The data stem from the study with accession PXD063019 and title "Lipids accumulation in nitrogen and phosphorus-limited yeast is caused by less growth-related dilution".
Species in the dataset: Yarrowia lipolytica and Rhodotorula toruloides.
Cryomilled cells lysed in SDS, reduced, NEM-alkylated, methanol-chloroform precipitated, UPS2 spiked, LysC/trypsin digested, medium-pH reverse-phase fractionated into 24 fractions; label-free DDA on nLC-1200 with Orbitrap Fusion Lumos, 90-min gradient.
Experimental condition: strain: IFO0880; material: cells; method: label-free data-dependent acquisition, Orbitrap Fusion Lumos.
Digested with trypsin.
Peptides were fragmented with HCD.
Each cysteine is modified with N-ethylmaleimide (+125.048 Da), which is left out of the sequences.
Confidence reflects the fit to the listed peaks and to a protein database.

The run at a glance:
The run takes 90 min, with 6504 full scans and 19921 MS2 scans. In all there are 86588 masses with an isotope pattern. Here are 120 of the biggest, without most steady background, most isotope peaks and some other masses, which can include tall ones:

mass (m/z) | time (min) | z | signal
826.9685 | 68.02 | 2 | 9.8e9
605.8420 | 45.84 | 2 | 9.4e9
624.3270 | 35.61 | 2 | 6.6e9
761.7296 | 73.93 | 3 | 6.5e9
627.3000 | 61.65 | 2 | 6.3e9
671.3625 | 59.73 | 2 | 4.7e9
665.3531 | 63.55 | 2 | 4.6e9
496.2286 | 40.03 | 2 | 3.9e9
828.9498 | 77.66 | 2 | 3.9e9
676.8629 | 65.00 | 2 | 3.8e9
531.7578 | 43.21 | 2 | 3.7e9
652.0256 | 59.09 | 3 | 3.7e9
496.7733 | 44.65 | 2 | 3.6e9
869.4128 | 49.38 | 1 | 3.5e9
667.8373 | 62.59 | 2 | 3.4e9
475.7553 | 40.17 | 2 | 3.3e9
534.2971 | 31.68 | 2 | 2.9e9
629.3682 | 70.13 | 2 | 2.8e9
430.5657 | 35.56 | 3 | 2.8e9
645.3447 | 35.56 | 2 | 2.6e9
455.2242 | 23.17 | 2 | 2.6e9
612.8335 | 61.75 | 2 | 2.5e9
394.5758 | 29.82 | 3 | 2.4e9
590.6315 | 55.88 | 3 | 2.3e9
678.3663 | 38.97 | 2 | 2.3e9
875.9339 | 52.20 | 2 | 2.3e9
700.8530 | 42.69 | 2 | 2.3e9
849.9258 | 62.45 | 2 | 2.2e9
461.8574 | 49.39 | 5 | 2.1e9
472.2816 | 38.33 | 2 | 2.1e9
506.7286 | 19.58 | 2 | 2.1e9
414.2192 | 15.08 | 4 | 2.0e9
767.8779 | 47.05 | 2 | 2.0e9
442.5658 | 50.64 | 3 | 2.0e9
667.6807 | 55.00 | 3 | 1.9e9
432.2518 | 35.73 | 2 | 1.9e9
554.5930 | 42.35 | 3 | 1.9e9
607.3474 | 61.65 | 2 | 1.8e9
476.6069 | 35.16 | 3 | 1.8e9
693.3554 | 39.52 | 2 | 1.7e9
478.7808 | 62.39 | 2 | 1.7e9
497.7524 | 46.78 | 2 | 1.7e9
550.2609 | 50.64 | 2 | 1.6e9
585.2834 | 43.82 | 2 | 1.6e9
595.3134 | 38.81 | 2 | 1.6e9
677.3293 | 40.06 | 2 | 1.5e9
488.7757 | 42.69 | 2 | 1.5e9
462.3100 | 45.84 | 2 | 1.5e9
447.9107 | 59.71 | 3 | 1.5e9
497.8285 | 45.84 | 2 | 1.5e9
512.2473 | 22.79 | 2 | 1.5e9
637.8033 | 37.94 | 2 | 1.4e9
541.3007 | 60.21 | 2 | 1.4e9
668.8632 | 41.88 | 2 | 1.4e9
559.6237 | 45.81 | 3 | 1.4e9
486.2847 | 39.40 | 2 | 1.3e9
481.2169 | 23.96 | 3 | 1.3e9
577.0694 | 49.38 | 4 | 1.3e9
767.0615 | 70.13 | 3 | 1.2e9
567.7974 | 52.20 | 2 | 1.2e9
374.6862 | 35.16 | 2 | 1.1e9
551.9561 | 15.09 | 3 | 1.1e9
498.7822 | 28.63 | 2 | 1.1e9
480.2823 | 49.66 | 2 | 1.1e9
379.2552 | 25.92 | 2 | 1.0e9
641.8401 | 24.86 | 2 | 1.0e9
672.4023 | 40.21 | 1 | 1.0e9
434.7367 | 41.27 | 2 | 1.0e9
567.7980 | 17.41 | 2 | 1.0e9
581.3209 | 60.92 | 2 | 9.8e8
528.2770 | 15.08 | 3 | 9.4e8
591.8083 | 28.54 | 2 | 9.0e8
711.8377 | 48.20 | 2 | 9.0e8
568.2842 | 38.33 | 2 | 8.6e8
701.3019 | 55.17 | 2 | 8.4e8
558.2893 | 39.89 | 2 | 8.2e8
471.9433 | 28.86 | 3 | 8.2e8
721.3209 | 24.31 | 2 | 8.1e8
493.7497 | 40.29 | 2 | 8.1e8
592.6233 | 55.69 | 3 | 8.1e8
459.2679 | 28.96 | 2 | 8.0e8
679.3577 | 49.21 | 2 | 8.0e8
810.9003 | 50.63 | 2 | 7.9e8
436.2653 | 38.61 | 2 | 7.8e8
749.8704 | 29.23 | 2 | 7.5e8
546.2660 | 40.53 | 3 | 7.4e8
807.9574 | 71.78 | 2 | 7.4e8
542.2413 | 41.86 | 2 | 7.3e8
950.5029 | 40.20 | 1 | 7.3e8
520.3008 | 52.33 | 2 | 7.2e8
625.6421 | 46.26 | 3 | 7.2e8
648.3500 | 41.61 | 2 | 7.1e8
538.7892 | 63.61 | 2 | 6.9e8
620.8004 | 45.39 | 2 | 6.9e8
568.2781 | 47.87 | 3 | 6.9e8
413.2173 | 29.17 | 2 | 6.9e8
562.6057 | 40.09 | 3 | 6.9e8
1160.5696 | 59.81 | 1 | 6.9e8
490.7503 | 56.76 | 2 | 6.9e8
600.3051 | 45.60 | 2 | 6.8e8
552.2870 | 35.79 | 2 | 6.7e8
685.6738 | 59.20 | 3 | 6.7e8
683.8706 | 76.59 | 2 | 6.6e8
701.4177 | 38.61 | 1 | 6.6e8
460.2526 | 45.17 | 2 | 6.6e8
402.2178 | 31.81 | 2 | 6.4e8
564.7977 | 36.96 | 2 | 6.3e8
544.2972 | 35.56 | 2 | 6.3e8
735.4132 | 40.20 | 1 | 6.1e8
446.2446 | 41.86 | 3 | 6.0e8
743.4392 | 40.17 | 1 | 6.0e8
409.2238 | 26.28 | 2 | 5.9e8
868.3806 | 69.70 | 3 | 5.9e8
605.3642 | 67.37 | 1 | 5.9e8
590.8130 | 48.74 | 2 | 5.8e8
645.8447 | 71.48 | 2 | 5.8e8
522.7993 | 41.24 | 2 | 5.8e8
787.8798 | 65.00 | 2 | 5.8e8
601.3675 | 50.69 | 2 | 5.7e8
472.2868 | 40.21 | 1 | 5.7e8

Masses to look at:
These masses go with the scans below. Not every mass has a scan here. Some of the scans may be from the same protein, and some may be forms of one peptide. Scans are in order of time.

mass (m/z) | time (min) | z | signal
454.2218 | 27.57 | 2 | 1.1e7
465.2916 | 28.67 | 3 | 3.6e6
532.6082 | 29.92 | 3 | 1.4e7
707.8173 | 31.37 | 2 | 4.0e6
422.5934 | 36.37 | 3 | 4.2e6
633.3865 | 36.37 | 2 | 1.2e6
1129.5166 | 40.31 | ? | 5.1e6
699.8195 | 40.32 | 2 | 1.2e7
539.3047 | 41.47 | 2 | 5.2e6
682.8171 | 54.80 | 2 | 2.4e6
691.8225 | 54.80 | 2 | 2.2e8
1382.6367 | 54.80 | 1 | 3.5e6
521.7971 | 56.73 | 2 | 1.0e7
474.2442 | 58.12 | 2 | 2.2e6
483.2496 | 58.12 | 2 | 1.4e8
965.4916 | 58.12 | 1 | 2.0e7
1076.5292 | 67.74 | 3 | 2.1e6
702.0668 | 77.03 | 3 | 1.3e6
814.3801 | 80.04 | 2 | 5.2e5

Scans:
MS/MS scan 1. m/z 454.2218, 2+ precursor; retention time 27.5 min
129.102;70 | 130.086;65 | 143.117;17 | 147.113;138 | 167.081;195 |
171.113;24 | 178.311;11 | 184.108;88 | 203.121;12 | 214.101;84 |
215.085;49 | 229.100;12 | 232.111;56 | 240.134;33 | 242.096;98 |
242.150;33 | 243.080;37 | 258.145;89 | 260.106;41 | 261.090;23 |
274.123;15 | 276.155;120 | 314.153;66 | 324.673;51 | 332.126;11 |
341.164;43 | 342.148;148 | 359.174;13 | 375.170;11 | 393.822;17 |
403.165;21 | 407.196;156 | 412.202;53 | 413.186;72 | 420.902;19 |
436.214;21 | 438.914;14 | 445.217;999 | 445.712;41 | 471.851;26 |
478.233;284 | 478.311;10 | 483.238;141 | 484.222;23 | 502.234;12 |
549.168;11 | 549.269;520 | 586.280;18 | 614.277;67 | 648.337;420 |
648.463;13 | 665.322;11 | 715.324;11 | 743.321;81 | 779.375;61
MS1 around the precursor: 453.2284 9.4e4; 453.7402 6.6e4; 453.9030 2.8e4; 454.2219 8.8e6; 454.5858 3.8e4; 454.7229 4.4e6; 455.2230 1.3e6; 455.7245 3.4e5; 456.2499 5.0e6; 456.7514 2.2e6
Top candidate: QMVAAMEK
Match probability: 99%
Source protein: UDP-glucose 4-epimerase (FGENESH: predicted gene_1.533, A0A0K3C7N3)
Ion assignments:
ion	m/z
y(1)-H2O	129.10
y(1)-NH3	130.09
int. VA-CO	143.12
y(1)	147.11
int. VA	171.11
a(2)	232.11
b(2)-H2O	242.10
int. VAA	242.15
b(2)-NH3	243.08
y(2)-H2O	258.15
b(2)	260.11
int. ME	261.09
int. AAM	274.12
y(2)	276.16
y(6)^2	324.67
int. AME	332.13
b(3)-H2O	341.16
b(3)-NH3	342.15
b(3)	359.17
int. AAME	403.17
y(3)	407.20
b(4)-H2O	412.20
b(4)-NH3	413.19
p-H2O^2	445.22
p-NH3^2	445.71
y(4)	478.23
b(5)-H2O	483.24
b(5)-NH3	484.22
y(5)	549.27
b(6)-H2O	614.28
y(6)	648.34
b(7)-H2O	743.32
y(7)	779.38

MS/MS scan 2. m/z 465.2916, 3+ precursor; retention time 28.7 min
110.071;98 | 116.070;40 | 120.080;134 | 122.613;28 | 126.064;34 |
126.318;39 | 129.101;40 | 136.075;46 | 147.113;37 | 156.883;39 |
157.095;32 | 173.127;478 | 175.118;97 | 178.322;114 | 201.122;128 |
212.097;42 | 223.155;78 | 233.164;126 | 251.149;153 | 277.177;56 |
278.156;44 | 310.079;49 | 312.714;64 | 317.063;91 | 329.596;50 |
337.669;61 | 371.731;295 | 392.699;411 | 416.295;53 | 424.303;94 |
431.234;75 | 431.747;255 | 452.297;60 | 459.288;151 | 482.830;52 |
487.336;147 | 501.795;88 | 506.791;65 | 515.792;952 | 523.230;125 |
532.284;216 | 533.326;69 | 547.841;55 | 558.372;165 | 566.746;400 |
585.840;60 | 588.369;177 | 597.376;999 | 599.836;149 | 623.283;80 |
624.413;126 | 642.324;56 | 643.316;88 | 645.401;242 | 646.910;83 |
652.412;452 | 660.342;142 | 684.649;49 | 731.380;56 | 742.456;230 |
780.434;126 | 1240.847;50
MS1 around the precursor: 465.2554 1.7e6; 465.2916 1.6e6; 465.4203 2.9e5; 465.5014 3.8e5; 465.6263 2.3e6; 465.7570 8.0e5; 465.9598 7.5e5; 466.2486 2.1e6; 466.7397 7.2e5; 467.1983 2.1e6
Top candidate: TVVRPVPSAAIRK
Match probability: 99%
Source protein: BY PROTMAP: gi|342320440|gb|EGU12380.1| Proteophosphoglycan ppg4 [Rhodotorula glutinis ATCC 204091] (FGENESH: predicted gene_7.350, A0A0K3CEF7)
Ion assignments:
ion	m/z
y(1)-H2O	129.10
y(1)	147.11
a(2)	173.13
b(2)	201.12
b(5)^2	277.18
y(7)^2	371.73
y(3)	416.30
int. VVRP	452.30
p-H2O^3	459.29
y(4)	487.34
y(10)^2	547.84
y(5)	558.37
y(11)-H2O^2	588.37
y(11)^2	597.38
y(6)	645.40
y(12)^2	646.91
b(6)	652.41
y(7)	742.46

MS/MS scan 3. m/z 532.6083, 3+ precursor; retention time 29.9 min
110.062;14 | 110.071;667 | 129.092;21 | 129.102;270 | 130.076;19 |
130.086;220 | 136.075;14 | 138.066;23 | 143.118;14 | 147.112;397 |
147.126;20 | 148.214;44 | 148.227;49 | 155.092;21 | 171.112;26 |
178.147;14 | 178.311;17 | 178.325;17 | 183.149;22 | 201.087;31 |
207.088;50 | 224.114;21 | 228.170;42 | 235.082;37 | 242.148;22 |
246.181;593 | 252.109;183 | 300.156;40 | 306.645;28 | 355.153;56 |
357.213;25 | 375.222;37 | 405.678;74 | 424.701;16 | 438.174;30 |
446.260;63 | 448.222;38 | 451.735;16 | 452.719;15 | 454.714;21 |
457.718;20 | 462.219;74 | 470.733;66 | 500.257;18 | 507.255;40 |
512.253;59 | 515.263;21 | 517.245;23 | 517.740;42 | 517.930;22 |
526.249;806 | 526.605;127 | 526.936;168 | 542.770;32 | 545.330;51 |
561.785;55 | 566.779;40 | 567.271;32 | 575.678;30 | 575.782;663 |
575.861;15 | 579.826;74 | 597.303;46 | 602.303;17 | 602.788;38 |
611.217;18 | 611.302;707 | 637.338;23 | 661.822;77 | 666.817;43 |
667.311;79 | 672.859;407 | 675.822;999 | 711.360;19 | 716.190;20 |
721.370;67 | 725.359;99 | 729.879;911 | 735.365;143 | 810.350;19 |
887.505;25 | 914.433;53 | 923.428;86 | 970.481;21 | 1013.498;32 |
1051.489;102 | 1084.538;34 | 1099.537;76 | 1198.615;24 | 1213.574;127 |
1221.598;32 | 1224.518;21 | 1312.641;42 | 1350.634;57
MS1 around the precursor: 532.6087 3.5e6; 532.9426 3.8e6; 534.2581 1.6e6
Top candidate: HNADRDTLQVAEVK
Match probability: 99%
Source protein: 60S ribosomal export protein NMD3 (RHTO0S_10e01310g, A0A061BCY8)
Ion assignments:
ion	m/z
imm H	110.07
y(1)-H2O	129.10
y(1)-NH3	130.09
int. VA-CO	143.12
y(1)	147.11
int. VA	171.11
int. AE	201.09
a(2)	224.11
y(2)-H2O	228.17
b(2)-NH3	235.08
int. LQ	242.15
y(2)	246.18
b(2)	252.11
int. VAE	300.16
b(6)^2	355.15
y(3)-H2O	357.21
y(3)	375.22
b(7)^2	405.68
b(4)	438.17
y(4)	446.26
b(8)^2	462.22
b(9)-H2O^2	517.25
b(9)-NH3^2	517.74
b(9)^2	526.25
p-H2O^3	526.61
p-NH3^3	526.94
y(5)	545.33
b(10)-H2O^2	566.78
b(10)-NH3^2	567.27
b(10)^2	575.78
y(10)^2	579.83
b(11)-NH3^2	602.79
b(11)^2	611.30
y(11)^2	637.34
b(12)-H2O^2	666.82
b(12)-NH3^2	667.31
y(12)^2	672.86
b(12)^2	675.82
y(13)-NH3^2	721.37
b(13)^2	725.36
y(13)^2	729.88
b(7)	810.35
b(8)	923.43
b(9)	1051.49
b(11)	1221.60
b(12)	1350.63

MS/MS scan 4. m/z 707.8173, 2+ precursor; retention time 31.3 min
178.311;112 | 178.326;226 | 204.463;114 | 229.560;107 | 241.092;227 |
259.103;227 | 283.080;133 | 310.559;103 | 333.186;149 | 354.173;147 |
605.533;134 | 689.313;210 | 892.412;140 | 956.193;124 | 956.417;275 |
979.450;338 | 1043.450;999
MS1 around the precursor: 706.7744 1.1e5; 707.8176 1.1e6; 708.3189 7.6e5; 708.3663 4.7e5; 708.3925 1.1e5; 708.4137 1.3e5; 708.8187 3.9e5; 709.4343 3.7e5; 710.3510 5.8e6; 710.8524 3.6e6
Top candidate: GNSISSM(ox)ELM(ox)ASR
Match probability: 90%
Source protein: Small nuclear ribonucleoprotein G (Rt10032_c01g0213, A0A511K889)
Ion assignments:
ion	m/z
b(3)-H2O	241.09
b(3)	259.10
y(3)	333.19
b(4)-H2O	354.17
y(8)	956.42
y(9)-CH4SO	979.45
y(9)	1043.45

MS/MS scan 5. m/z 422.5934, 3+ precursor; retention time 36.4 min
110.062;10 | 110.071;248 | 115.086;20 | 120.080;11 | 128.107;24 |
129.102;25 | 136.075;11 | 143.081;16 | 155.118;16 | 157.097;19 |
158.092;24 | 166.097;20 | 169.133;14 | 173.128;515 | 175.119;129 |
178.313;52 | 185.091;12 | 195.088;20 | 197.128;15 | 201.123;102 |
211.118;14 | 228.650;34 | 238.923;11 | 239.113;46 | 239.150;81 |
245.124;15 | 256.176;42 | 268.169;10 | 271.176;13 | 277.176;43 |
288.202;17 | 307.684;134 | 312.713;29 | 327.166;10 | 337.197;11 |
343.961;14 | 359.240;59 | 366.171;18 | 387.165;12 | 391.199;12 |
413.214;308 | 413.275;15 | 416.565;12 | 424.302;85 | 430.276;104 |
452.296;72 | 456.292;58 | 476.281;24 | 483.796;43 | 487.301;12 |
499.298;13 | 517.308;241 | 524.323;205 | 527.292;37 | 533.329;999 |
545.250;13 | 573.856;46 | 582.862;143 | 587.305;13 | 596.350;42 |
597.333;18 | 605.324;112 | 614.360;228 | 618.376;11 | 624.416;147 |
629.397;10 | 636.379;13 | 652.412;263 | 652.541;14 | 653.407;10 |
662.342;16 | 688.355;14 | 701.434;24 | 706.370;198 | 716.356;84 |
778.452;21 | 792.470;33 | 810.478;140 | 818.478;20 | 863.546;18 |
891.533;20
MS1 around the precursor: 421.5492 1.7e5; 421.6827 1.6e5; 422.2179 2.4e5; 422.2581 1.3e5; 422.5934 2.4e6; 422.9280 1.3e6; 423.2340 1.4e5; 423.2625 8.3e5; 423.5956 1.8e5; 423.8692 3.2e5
Relative to scan 2, this peptide measures about 128.09 Da lighter. Recurring here: that scan's b(2), b(5)^2 and b(6). Moved by the same mass: that scan's y(3) to 288.20 (y(2) here), y(4) to 359.24 (y(3) here), y(5) to 430.28 (y(4) here), y(6) to 517.31 (y(5) here), y(7) to 614.36 (y(6) here).
Top candidate: TVVRPVPSAAIR
Match probability: 99%
Source protein: BY PROTMAP: gi|342320440|gb|EGU12380.1| Proteophosphoglycan ppg4 [Rhodotorula glutinis ATCC 204091] (FGENESH: predicted gene_7.350, A0A0K3CEF7)
Ion assignments:
ion	m/z
int. AA-CO	115.09
int. AA	143.08
int. PS-CO	157.10
y(1)-NH3	158.09
int. PV-CO	169.13
a(2)	173.13
y(1)	175.12
int. PS	185.09
int. PV	197.13
b(2)	201.12
b(4)^2	228.65
int. VR	256.18
b(5)-H2O^2	268.17
y(2)-NH3	271.18
b(5)^2	277.18
y(2)	288.20
y(6)^2	307.68
int. PSAA	327.17
y(3)	359.24
y(4)	430.28
int. VVRP	452.30
b(4)	456.29
y(9)^2	483.80
y(5)-H2O	499.30
y(5)	517.31
y(10)-H2O^2	524.32
y(10)^2	533.33
y(11)-H2O^2	573.86
y(11)^2	582.86
y(6)-H2O	596.35
y(6)-NH3	597.33
y(6)	614.36
a(6)	624.42
b(6)	652.41
y(8)-H2O	792.47
y(8)	810.48

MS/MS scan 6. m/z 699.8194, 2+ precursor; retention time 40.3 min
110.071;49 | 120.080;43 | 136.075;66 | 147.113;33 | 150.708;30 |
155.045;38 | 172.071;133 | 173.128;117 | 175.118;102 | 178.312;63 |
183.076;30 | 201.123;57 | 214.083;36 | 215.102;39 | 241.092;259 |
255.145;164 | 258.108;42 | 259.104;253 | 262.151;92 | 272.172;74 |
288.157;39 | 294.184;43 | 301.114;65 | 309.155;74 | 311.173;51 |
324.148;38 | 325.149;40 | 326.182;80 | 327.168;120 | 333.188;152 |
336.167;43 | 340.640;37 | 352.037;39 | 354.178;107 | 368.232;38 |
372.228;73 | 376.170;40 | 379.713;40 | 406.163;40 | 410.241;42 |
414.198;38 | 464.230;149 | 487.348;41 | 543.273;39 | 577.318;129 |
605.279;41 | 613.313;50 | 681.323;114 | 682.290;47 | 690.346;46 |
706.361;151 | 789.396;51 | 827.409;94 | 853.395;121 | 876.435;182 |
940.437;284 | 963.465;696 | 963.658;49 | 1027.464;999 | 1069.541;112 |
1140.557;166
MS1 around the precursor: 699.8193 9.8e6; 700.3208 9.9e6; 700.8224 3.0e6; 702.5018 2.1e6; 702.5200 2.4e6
Against scan 4, this peptide measures about 16.00 Da lighter. The peaks in common include that scan's b(3) and y(3). Shifted by that mass: that scan's y(8) to 940.44, y(9) to 1027.46.
Top candidate: GNSISSM(ox)ELMASR
Match probability: 99%
Source protein: Small nuclear ribonucleoprotein G (Rt10032_c01g0213, A0A511K889)
Ion assignments:
ion	m/z
b(2)-NH3	155.05
b(2)	172.07
int. SI-CO	173.13
y(1)	175.12
int. SI	201.12
b(3)-H2O	241.09
b(3)	259.10
y(2)	262.15
int. SIS	288.16
y(3)	333.19
b(4)-H2O	354.18
y(4)	464.23
y(5)	577.32
y(11)-H2O^2	605.28
y(6)	706.36
y(7)-CH4SO	789.40
y(7)	853.40
y(8)	940.44
y(9)-CH4SO	963.47
y(9)	1027.46
y(10)	1140.56

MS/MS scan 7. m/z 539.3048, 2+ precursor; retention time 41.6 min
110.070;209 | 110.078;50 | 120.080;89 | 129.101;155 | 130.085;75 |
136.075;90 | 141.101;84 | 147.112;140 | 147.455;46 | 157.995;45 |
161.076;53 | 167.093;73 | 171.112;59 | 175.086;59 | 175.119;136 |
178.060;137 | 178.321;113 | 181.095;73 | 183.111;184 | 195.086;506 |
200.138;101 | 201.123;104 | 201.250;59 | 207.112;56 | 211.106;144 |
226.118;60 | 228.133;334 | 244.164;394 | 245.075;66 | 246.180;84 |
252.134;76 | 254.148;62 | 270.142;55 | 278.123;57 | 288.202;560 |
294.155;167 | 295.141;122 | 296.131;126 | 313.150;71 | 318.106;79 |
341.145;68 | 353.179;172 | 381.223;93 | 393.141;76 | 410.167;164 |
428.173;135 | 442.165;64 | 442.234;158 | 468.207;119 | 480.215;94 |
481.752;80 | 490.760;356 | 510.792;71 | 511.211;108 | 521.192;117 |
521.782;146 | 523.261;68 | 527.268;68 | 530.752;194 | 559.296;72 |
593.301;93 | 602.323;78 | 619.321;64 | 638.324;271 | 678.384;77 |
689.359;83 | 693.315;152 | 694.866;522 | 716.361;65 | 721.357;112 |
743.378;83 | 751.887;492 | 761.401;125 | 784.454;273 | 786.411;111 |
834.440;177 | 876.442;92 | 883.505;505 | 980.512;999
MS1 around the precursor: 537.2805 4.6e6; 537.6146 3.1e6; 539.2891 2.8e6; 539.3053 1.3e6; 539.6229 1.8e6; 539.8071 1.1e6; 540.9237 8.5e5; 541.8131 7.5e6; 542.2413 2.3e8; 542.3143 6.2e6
Top candidate: GHVDALGALPK
Match probability: 99%
Source protein: UDP-glucose 4-epimerase (FGENESH: predicted gene_1.533, A0A0K3C7N3)
Ion assignments:
ion	m/z
imm H	110.07
y(1)-H2O	129.10
y(1)-NH3	130.09
y(1)	147.11
a(2)	167.09
b(2)	195.09
y(2)	244.16
b(3)	294.16
b(5)	480.22
y(10)^2	510.79
b(6)	593.30
b(8)	721.36
y(8)	784.45
b(9)	834.44

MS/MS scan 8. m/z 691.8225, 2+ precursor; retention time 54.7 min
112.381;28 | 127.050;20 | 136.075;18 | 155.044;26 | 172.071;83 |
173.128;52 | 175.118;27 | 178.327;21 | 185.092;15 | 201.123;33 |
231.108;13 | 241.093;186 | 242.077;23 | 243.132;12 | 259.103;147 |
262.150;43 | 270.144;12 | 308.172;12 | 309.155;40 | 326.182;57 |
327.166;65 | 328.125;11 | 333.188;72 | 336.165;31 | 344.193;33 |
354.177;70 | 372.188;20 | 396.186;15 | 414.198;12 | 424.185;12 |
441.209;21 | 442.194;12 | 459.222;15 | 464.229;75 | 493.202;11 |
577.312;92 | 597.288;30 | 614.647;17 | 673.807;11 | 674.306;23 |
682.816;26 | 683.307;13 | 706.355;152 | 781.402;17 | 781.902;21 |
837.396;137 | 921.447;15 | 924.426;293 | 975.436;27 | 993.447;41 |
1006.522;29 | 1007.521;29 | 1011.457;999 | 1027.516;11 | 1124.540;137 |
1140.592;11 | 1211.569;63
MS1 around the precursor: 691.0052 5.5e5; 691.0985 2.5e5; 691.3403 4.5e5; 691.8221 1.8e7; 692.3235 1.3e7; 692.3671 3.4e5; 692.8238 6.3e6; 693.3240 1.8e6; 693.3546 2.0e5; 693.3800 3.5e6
Relative to scan 6, the neutral mass is about 15.99 Da lighter. The peaks in common include that scan's b(2), b(3), y(1), y(2), y(3), y(4), y(5) and y(6). Shifted by that mass: that scan's y(7) to 837.40, y(8) to 924.43, y(9) to 1011.46, y(10) to 1124.54.
Top candidate: GNSISSMELMASR
Match probability: 99%
Source protein: Small nuclear ribonucleoprotein G (Rt10032_c01g0213, A0A511K889)
Ion assignments:
ion	m/z
b(2)-NH3	155.04
b(2)	172.07
int. SI-CO	173.13
y(1)	175.12
int. SI	201.12
a(3)	231.11
b(3)-H2O	241.09
b(3)-NH3	242.08
int. EL	243.13
b(3)	259.10
y(2)	262.15
y(3)	333.19
a(4)	344.19
b(4)-H2O	354.18
b(4)	372.19
b(5)-H2O	441.21
b(5)-NH3	442.19
b(5)	459.22
y(4)	464.23
y(5)	577.31
y(11)-H2O^2	597.29
p-H2O^2	682.82
p-NH3^2	683.31
y(6)	706.36
y(7)	837.40
y(8)	924.43
y(9)-H2O	993.45
y(9)	1011.46
y(10)	1124.54
y(11)	1211.57

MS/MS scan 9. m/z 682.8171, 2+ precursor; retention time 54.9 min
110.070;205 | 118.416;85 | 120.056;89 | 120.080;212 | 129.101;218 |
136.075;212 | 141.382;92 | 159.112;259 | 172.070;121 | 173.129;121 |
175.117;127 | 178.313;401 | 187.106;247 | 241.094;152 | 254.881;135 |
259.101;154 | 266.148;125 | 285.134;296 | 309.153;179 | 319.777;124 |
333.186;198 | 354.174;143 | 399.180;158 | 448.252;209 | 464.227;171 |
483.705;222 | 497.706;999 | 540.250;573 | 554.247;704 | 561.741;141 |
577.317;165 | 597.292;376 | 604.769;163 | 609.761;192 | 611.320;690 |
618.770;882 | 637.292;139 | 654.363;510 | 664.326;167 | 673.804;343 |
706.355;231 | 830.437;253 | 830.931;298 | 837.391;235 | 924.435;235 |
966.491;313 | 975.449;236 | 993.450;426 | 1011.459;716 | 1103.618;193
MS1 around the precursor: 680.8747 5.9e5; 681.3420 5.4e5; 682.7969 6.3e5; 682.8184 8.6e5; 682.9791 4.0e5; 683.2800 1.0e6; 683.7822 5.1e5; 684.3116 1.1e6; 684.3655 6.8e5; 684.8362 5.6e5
Relative to scan 8, this peptide measures about 18.01 Da lighter. Shared peaks include that scan's b(3), y(1), y(3), y(4), y(5), y(6), y(7) and y(8). Shifted by that mass: that scan's y(9) to 993.45.
Top candidate: GNSIS(-h2o)SMELMASR
Match probability: 80%
Alternative assignments: anything else (20%)
Source protein: Small nuclear ribonucleoprotein G (Rt10032_c01g0213, A0A511K889), if the peptide is right
Ion assignments:
ion	m/z
b(2)	172.07
y(1)	175.12
b(3)-H2O	241.09
b(3)	259.10
y(3)	333.19
b(4)-H2O	354.17
y(4)	464.23
y(5)	577.32
y(11)^2	597.29
p-H2O^2	673.80
y(6)	706.36
y(7)	837.39
y(8)	924.44
y(9)-H2O	975.45
y(9)	993.45

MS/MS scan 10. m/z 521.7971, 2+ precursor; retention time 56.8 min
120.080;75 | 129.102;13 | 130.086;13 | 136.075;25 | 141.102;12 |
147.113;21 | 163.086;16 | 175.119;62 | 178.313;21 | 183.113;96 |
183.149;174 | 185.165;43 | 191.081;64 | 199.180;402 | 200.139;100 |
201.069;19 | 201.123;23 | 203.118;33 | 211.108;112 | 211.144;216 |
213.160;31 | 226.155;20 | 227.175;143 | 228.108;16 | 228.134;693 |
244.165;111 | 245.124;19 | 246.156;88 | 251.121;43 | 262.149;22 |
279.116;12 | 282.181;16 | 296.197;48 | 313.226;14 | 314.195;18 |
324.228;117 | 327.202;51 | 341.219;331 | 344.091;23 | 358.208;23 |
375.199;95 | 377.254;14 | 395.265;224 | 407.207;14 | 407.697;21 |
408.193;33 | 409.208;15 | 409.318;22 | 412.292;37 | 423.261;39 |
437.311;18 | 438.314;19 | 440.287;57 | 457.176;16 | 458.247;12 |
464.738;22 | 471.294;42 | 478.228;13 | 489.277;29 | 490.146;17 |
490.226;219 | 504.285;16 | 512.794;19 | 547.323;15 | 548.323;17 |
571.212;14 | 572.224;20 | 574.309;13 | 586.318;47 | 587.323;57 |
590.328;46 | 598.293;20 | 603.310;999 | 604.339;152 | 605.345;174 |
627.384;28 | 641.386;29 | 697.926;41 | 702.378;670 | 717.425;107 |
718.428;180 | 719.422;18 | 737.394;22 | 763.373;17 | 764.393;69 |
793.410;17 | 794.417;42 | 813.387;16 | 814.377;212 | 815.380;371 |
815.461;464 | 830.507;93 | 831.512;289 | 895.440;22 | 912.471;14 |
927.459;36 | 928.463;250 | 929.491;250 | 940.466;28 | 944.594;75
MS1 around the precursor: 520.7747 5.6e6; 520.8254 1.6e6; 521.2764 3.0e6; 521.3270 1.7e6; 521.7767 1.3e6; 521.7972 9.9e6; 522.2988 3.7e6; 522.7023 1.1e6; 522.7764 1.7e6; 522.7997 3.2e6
Top candidate: LNLVLDEAR
Match probability: 99%
Source protein: Small nuclear ribonucleoprotein G (Rt10032_c01g0213, A0A511K889)
Ion assignments:
ion	m/z
y(1)	175.12
int. LV-CO	185.17
a(2)	200.14
b(2)-NH3	211.11
int. LV	213.16
b(2)	228.13
y(2)	246.16
a(3)	313.23
int. NLV	327.20
b(3)	341.22
y(3)	375.20
a(4)	412.29
b(4)-NH3	423.26
b(4)	440.29
y(4)	490.23
p-H2O^2	512.79
y(5)	603.31
y(6)	702.38
y(7)	815.46
y(8)-NH3	912.47

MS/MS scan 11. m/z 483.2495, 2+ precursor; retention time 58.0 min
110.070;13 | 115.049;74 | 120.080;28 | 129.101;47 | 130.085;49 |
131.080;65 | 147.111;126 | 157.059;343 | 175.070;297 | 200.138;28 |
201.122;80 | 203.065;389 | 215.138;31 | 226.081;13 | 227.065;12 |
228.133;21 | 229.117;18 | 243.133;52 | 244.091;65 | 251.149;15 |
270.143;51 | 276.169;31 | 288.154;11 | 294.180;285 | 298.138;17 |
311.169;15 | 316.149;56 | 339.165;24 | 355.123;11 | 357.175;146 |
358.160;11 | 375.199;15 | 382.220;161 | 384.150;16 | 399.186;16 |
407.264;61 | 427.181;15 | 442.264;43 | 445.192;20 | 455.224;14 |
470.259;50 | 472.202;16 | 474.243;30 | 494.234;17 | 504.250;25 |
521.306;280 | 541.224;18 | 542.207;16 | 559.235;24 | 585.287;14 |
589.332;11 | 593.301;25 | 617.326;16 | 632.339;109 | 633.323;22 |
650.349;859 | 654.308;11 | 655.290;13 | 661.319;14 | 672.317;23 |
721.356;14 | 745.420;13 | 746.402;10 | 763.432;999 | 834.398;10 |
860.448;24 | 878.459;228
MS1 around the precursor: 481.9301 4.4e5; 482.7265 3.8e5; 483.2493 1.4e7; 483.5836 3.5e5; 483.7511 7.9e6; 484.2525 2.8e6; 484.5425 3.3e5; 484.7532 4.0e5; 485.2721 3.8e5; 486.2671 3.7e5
Top candidate: SDIENIFK
Match probability: 99%
Source protein: UDP-glucose 4-epimerase (FGENESH: predicted gene_1.533, A0A0K3C7N3)
Ion assignments:
ion	m/z
imm F	120.08
y(1)-H2O	129.10
y(1)-NH3	130.09
y(1)	147.11
a(2)	175.07
int. NI-CO	200.14
int. DI-CO	201.12
b(2)	203.07
int. IE-CO	215.14
int. EN-H2O	226.08
int. NI	228.13
int. DI	229.12
int. IE	243.13
int. EN	244.09
y(2)-H2O	276.17
a(3)	288.15
y(2)	294.18
b(3)-H2O	298.14
b(3)	316.15
int. IEN-H2O	339.17
int. IEN	357.18
int. DIE	358.16
int. NIF	375.20
y(6)^2	382.22
y(3)	407.26
b(4)-H2O	427.18
b(4)	445.19
int. IENI	470.26
int. DIEN	472.20
p-H2O^2	474.24
y(4)	521.31
b(5)-H2O	541.22
b(5)-NH3	542.21
b(5)	559.24
y(5)-H2O	632.34
y(5)-NH3	633.32
y(5)	650.35
b(6)-H2O	654.31
b(6)-NH3	655.29
b(6)	672.32
y(6)-H2O	745.42
y(6)-NH3	746.40
y(6)	763.43
y(7)-H2O	860.45
y(7)	878.46

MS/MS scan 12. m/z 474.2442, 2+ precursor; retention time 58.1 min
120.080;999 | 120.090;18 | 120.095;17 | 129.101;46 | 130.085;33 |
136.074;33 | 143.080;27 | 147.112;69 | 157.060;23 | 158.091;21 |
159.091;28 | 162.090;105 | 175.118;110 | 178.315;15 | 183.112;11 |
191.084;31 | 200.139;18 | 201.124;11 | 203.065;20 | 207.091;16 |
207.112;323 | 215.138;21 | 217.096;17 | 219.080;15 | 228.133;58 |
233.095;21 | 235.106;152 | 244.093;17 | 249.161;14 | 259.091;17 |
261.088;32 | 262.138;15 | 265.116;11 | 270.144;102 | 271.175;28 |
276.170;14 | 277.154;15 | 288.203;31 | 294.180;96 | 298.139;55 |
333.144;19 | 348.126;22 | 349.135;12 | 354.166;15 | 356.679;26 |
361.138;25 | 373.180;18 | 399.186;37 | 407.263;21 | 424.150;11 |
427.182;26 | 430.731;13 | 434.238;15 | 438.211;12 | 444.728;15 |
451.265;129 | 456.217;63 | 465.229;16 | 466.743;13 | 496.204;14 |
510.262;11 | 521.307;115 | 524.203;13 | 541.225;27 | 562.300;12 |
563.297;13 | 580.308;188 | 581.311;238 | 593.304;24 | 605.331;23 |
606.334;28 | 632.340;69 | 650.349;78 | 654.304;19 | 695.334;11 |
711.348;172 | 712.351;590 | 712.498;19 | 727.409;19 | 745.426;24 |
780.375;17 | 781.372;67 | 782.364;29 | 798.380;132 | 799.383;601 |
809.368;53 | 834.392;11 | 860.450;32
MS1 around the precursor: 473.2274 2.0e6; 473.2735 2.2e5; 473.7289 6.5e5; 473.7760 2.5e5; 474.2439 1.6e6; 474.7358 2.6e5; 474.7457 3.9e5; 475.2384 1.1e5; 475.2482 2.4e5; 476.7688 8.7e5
Top candidate: SD(-h2o)IENIFK
Match probability: 25%
Alternative assignments: SDIE(-h2o)NIFK (15%); S(-h2o)DIENIFK (5%); anything else (55%)
Positional isomers that this scan does not fully resolve.
Source protein: UDP-glucose 4-epimerase (FGENESH: predicted gene_1.533, A0A0K3C7N3), if the peptide is right
Ion assignments for the first candidate:
ion	m/z
imm F	120.08
y(1)-H2O	129.10
y(1)-NH3	130.09
y(1)	147.11
a(2)	157.06
a(3)	270.14
y(2)-H2O	276.17
y(2)-NH3	277.15
y(2)	294.18
b(3)	298.14
a(4)	399.19
y(3)	407.26
b(4)	427.18
y(7)^2	430.73
y(4)	521.31
b(5)-NH3	524.20
b(5)	541.23
y(5)-H2O	632.34
y(5)	650.35
b(6)	654.30
y(6)-H2O	745.43
y(7)	860.45

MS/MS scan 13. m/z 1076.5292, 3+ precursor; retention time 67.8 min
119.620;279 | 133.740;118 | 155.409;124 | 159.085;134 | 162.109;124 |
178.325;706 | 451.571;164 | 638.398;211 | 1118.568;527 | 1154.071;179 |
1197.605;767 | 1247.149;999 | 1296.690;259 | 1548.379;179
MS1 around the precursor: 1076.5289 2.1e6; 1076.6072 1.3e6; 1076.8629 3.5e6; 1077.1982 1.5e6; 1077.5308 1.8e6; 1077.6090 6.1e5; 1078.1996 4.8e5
Top candidate: YGATDQVVSASTSEASLDTALQGHAEPVAVPR
Match probability: 60%
Alternative assignments: anything else (40%)
Source protein: Chloride channel (AAT19DRAFT_16556, A0A2T0A3P2), if the peptide is right
Ion assignments:
ion	m/z
y(6)	638.40
y(22)^2	1118.57
y(23)^2	1154.07
y(24)^2	1197.61
y(25)^2	1247.15
y(26)^2	1296.69

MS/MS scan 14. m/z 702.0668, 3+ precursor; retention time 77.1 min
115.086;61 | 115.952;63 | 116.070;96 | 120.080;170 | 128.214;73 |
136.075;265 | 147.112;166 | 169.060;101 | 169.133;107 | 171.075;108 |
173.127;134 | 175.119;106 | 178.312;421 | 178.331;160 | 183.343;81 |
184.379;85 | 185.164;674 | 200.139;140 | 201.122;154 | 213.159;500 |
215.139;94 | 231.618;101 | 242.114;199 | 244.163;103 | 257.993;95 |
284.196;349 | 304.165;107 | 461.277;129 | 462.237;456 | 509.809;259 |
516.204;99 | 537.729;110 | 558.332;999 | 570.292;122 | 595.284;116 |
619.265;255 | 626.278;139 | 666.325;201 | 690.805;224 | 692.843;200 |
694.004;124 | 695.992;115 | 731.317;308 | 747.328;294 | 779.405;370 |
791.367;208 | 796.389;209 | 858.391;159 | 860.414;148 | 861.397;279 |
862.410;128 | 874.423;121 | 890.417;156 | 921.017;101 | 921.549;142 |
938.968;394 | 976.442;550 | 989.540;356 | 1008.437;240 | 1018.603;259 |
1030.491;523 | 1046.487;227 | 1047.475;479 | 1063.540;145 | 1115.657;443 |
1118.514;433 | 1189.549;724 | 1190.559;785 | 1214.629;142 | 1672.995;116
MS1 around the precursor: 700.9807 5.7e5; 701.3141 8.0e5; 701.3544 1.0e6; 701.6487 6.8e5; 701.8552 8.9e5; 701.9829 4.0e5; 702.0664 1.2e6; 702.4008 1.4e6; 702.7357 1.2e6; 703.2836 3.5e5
Top candidate: HLAAASDLPLPPPPLATVPAR
Match probability: 90%
Source protein: Casein kinase II subunit beta (AAT19DRAFT_9920, A0A2T0A1E3)
Ion assignments:
ion	m/z
y(1)	175.12
y(9)^2	461.28
y(10)^2	509.81
y(11)^2	558.33
b(7)	666.33
b(8)	779.41
b(19)-H2O^2	921.02
y(9)	921.55
b(10)	989.54
y(10)	1018.60
y(11)	1115.66

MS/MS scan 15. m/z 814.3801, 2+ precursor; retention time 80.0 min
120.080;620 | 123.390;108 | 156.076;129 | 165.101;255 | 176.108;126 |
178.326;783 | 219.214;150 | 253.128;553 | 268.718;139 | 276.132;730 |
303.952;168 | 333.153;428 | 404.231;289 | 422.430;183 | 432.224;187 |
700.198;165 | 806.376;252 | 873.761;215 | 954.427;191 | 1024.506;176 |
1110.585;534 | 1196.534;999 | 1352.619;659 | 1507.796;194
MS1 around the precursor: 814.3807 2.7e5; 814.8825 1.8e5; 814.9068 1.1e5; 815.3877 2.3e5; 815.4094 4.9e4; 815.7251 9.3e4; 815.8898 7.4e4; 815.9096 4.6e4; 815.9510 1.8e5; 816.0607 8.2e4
Top candidate: FQGVDGAFFGTTFPH
Match probability: 99%
Source protein: Casein kinase II subunit beta (AAT19DRAFT_9920, A0A2T0A1E3)
Ion assignments:
ion	m/z
imm F	120.08
y(1)	156.08
y(2)	253.13
b(2)	276.13
b(3)	333.15
b(4)	432.22
y(7)	806.38
y(11)	1196.53
y(13)	1352.62

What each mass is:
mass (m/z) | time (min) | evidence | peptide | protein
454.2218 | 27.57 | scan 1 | QMVAAMEK | UDP-glucose 4-epimerase (A0A0K3C7N3)
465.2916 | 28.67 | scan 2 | TVVRPVPSAAIRK | BY PROTMAP: gi|342320440|gb|EGU12380.1| Proteophosphoglycan ppg4 [Rhodotorula glutinis ATCC 204091] (A0A0K3CEF7)
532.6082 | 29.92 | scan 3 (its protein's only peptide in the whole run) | HNADRDTLQVAEVK | 60S ribosomal export protein NMD3 (A0A061BCY8) (rests on one peptide)
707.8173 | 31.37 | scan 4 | GNSISSM(ox)ELM(ox)ASR | Small nuclear ribonucleoprotein G (A0A511K889)
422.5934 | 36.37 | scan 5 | TVVRPVPSAAIR | BY PROTMAP: gi|342320440|gb|EGU12380.1| Proteophosphoglycan ppg4 [Rhodotorula glutinis ATCC 204091] (A0A0K3CEF7)
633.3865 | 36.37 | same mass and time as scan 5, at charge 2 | TVVRPVPSAAIR | BY PROTMAP: gi|342320440|gb|EGU12380.1| Proteophosphoglycan ppg4 [Rhodotorula glutinis ATCC 204091] (A0A0K3CEF7)
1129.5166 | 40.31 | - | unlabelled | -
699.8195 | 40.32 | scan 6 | GNSISSM(ox)ELMASR | Small nuclear ribonucleoprotein G (A0A511K889)
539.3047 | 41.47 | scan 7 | GHVDALGALPK | UDP-glucose 4-epimerase (A0A0K3C7N3)
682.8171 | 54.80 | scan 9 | GNSIS(-h2o)SMELMASR (uncertain) | Small nuclear ribonucleoprotein G (A0A511K889), if the peptide is right
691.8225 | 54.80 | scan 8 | GNSISSMELMASR | Small nuclear ribonucleoprotein G (A0A511K889)
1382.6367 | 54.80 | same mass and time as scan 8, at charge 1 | GNSISSMELMASR | Small nuclear ribonucleoprotein G (A0A511K889)
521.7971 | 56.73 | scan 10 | LNLVLDEAR | Small nuclear ribonucleoprotein G (A0A511K889)
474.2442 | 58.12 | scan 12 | SD(-h2o)IENIFK (only a guess) | UDP-glucose 4-epimerase (A0A0K3C7N3), if the peptide is right
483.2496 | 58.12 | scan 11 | SDIENIFK | UDP-glucose 4-epimerase (A0A0K3C7N3)
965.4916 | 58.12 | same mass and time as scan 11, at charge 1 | SDIENIFK | UDP-glucose 4-epimerase (A0A0K3C7N3)
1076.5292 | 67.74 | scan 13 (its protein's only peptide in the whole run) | YGATDQVVSASTSEASLDTALQGHAEPVAVPR (uncertain) | Chloride channel (A0A2T0A3P2), if the peptide is right (rests on one peptide)
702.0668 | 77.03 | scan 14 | HLAAASDLPLPPPPLATVPAR | Casein kinase II subunit beta (A0A2T0A1E3)
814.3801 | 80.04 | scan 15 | FQGVDGAFFGTTFPH | Casein kinase II subunit beta (A0A2T0A1E3)

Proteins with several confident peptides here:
- Scans 1, 7 and 11: 3 peptides of UDP-glucose 4-epimerase (FGENESH: predicted gene_1.533, A0A0K3C7N3). These scans cover residues 83-90, 266-276 and 311-318 of its 380 residues. Scan 12 may belong here too.
- Scans 2 and 5: 2 peptides of BY PROTMAP: gi|342320440|gb|EGU12380.1| Proteophosphoglycan ppg4 [Rhodotorula glutinis ATCC 204091] (FGENESH: predicted gene_7.350, A0A0K3CEF7). These scans cover residues 59-71 of its 372 residues.
- Scans 4, 6, 8 and 10: 2 peptides of Small nuclear ribonucleoprotein G (Rt10032_c01g0213, A0A511K889). These scans cover residues 38-46 and 63-75 of its 76 residues. Scan 9 may belong here too.
- Scans 14 and 15: 2 peptides of Casein kinase II subunit beta (AAT19DRAFT_9920, A0A2T0A1E3). These scans cover residues 214-228 and 455-475 of its 489 residues.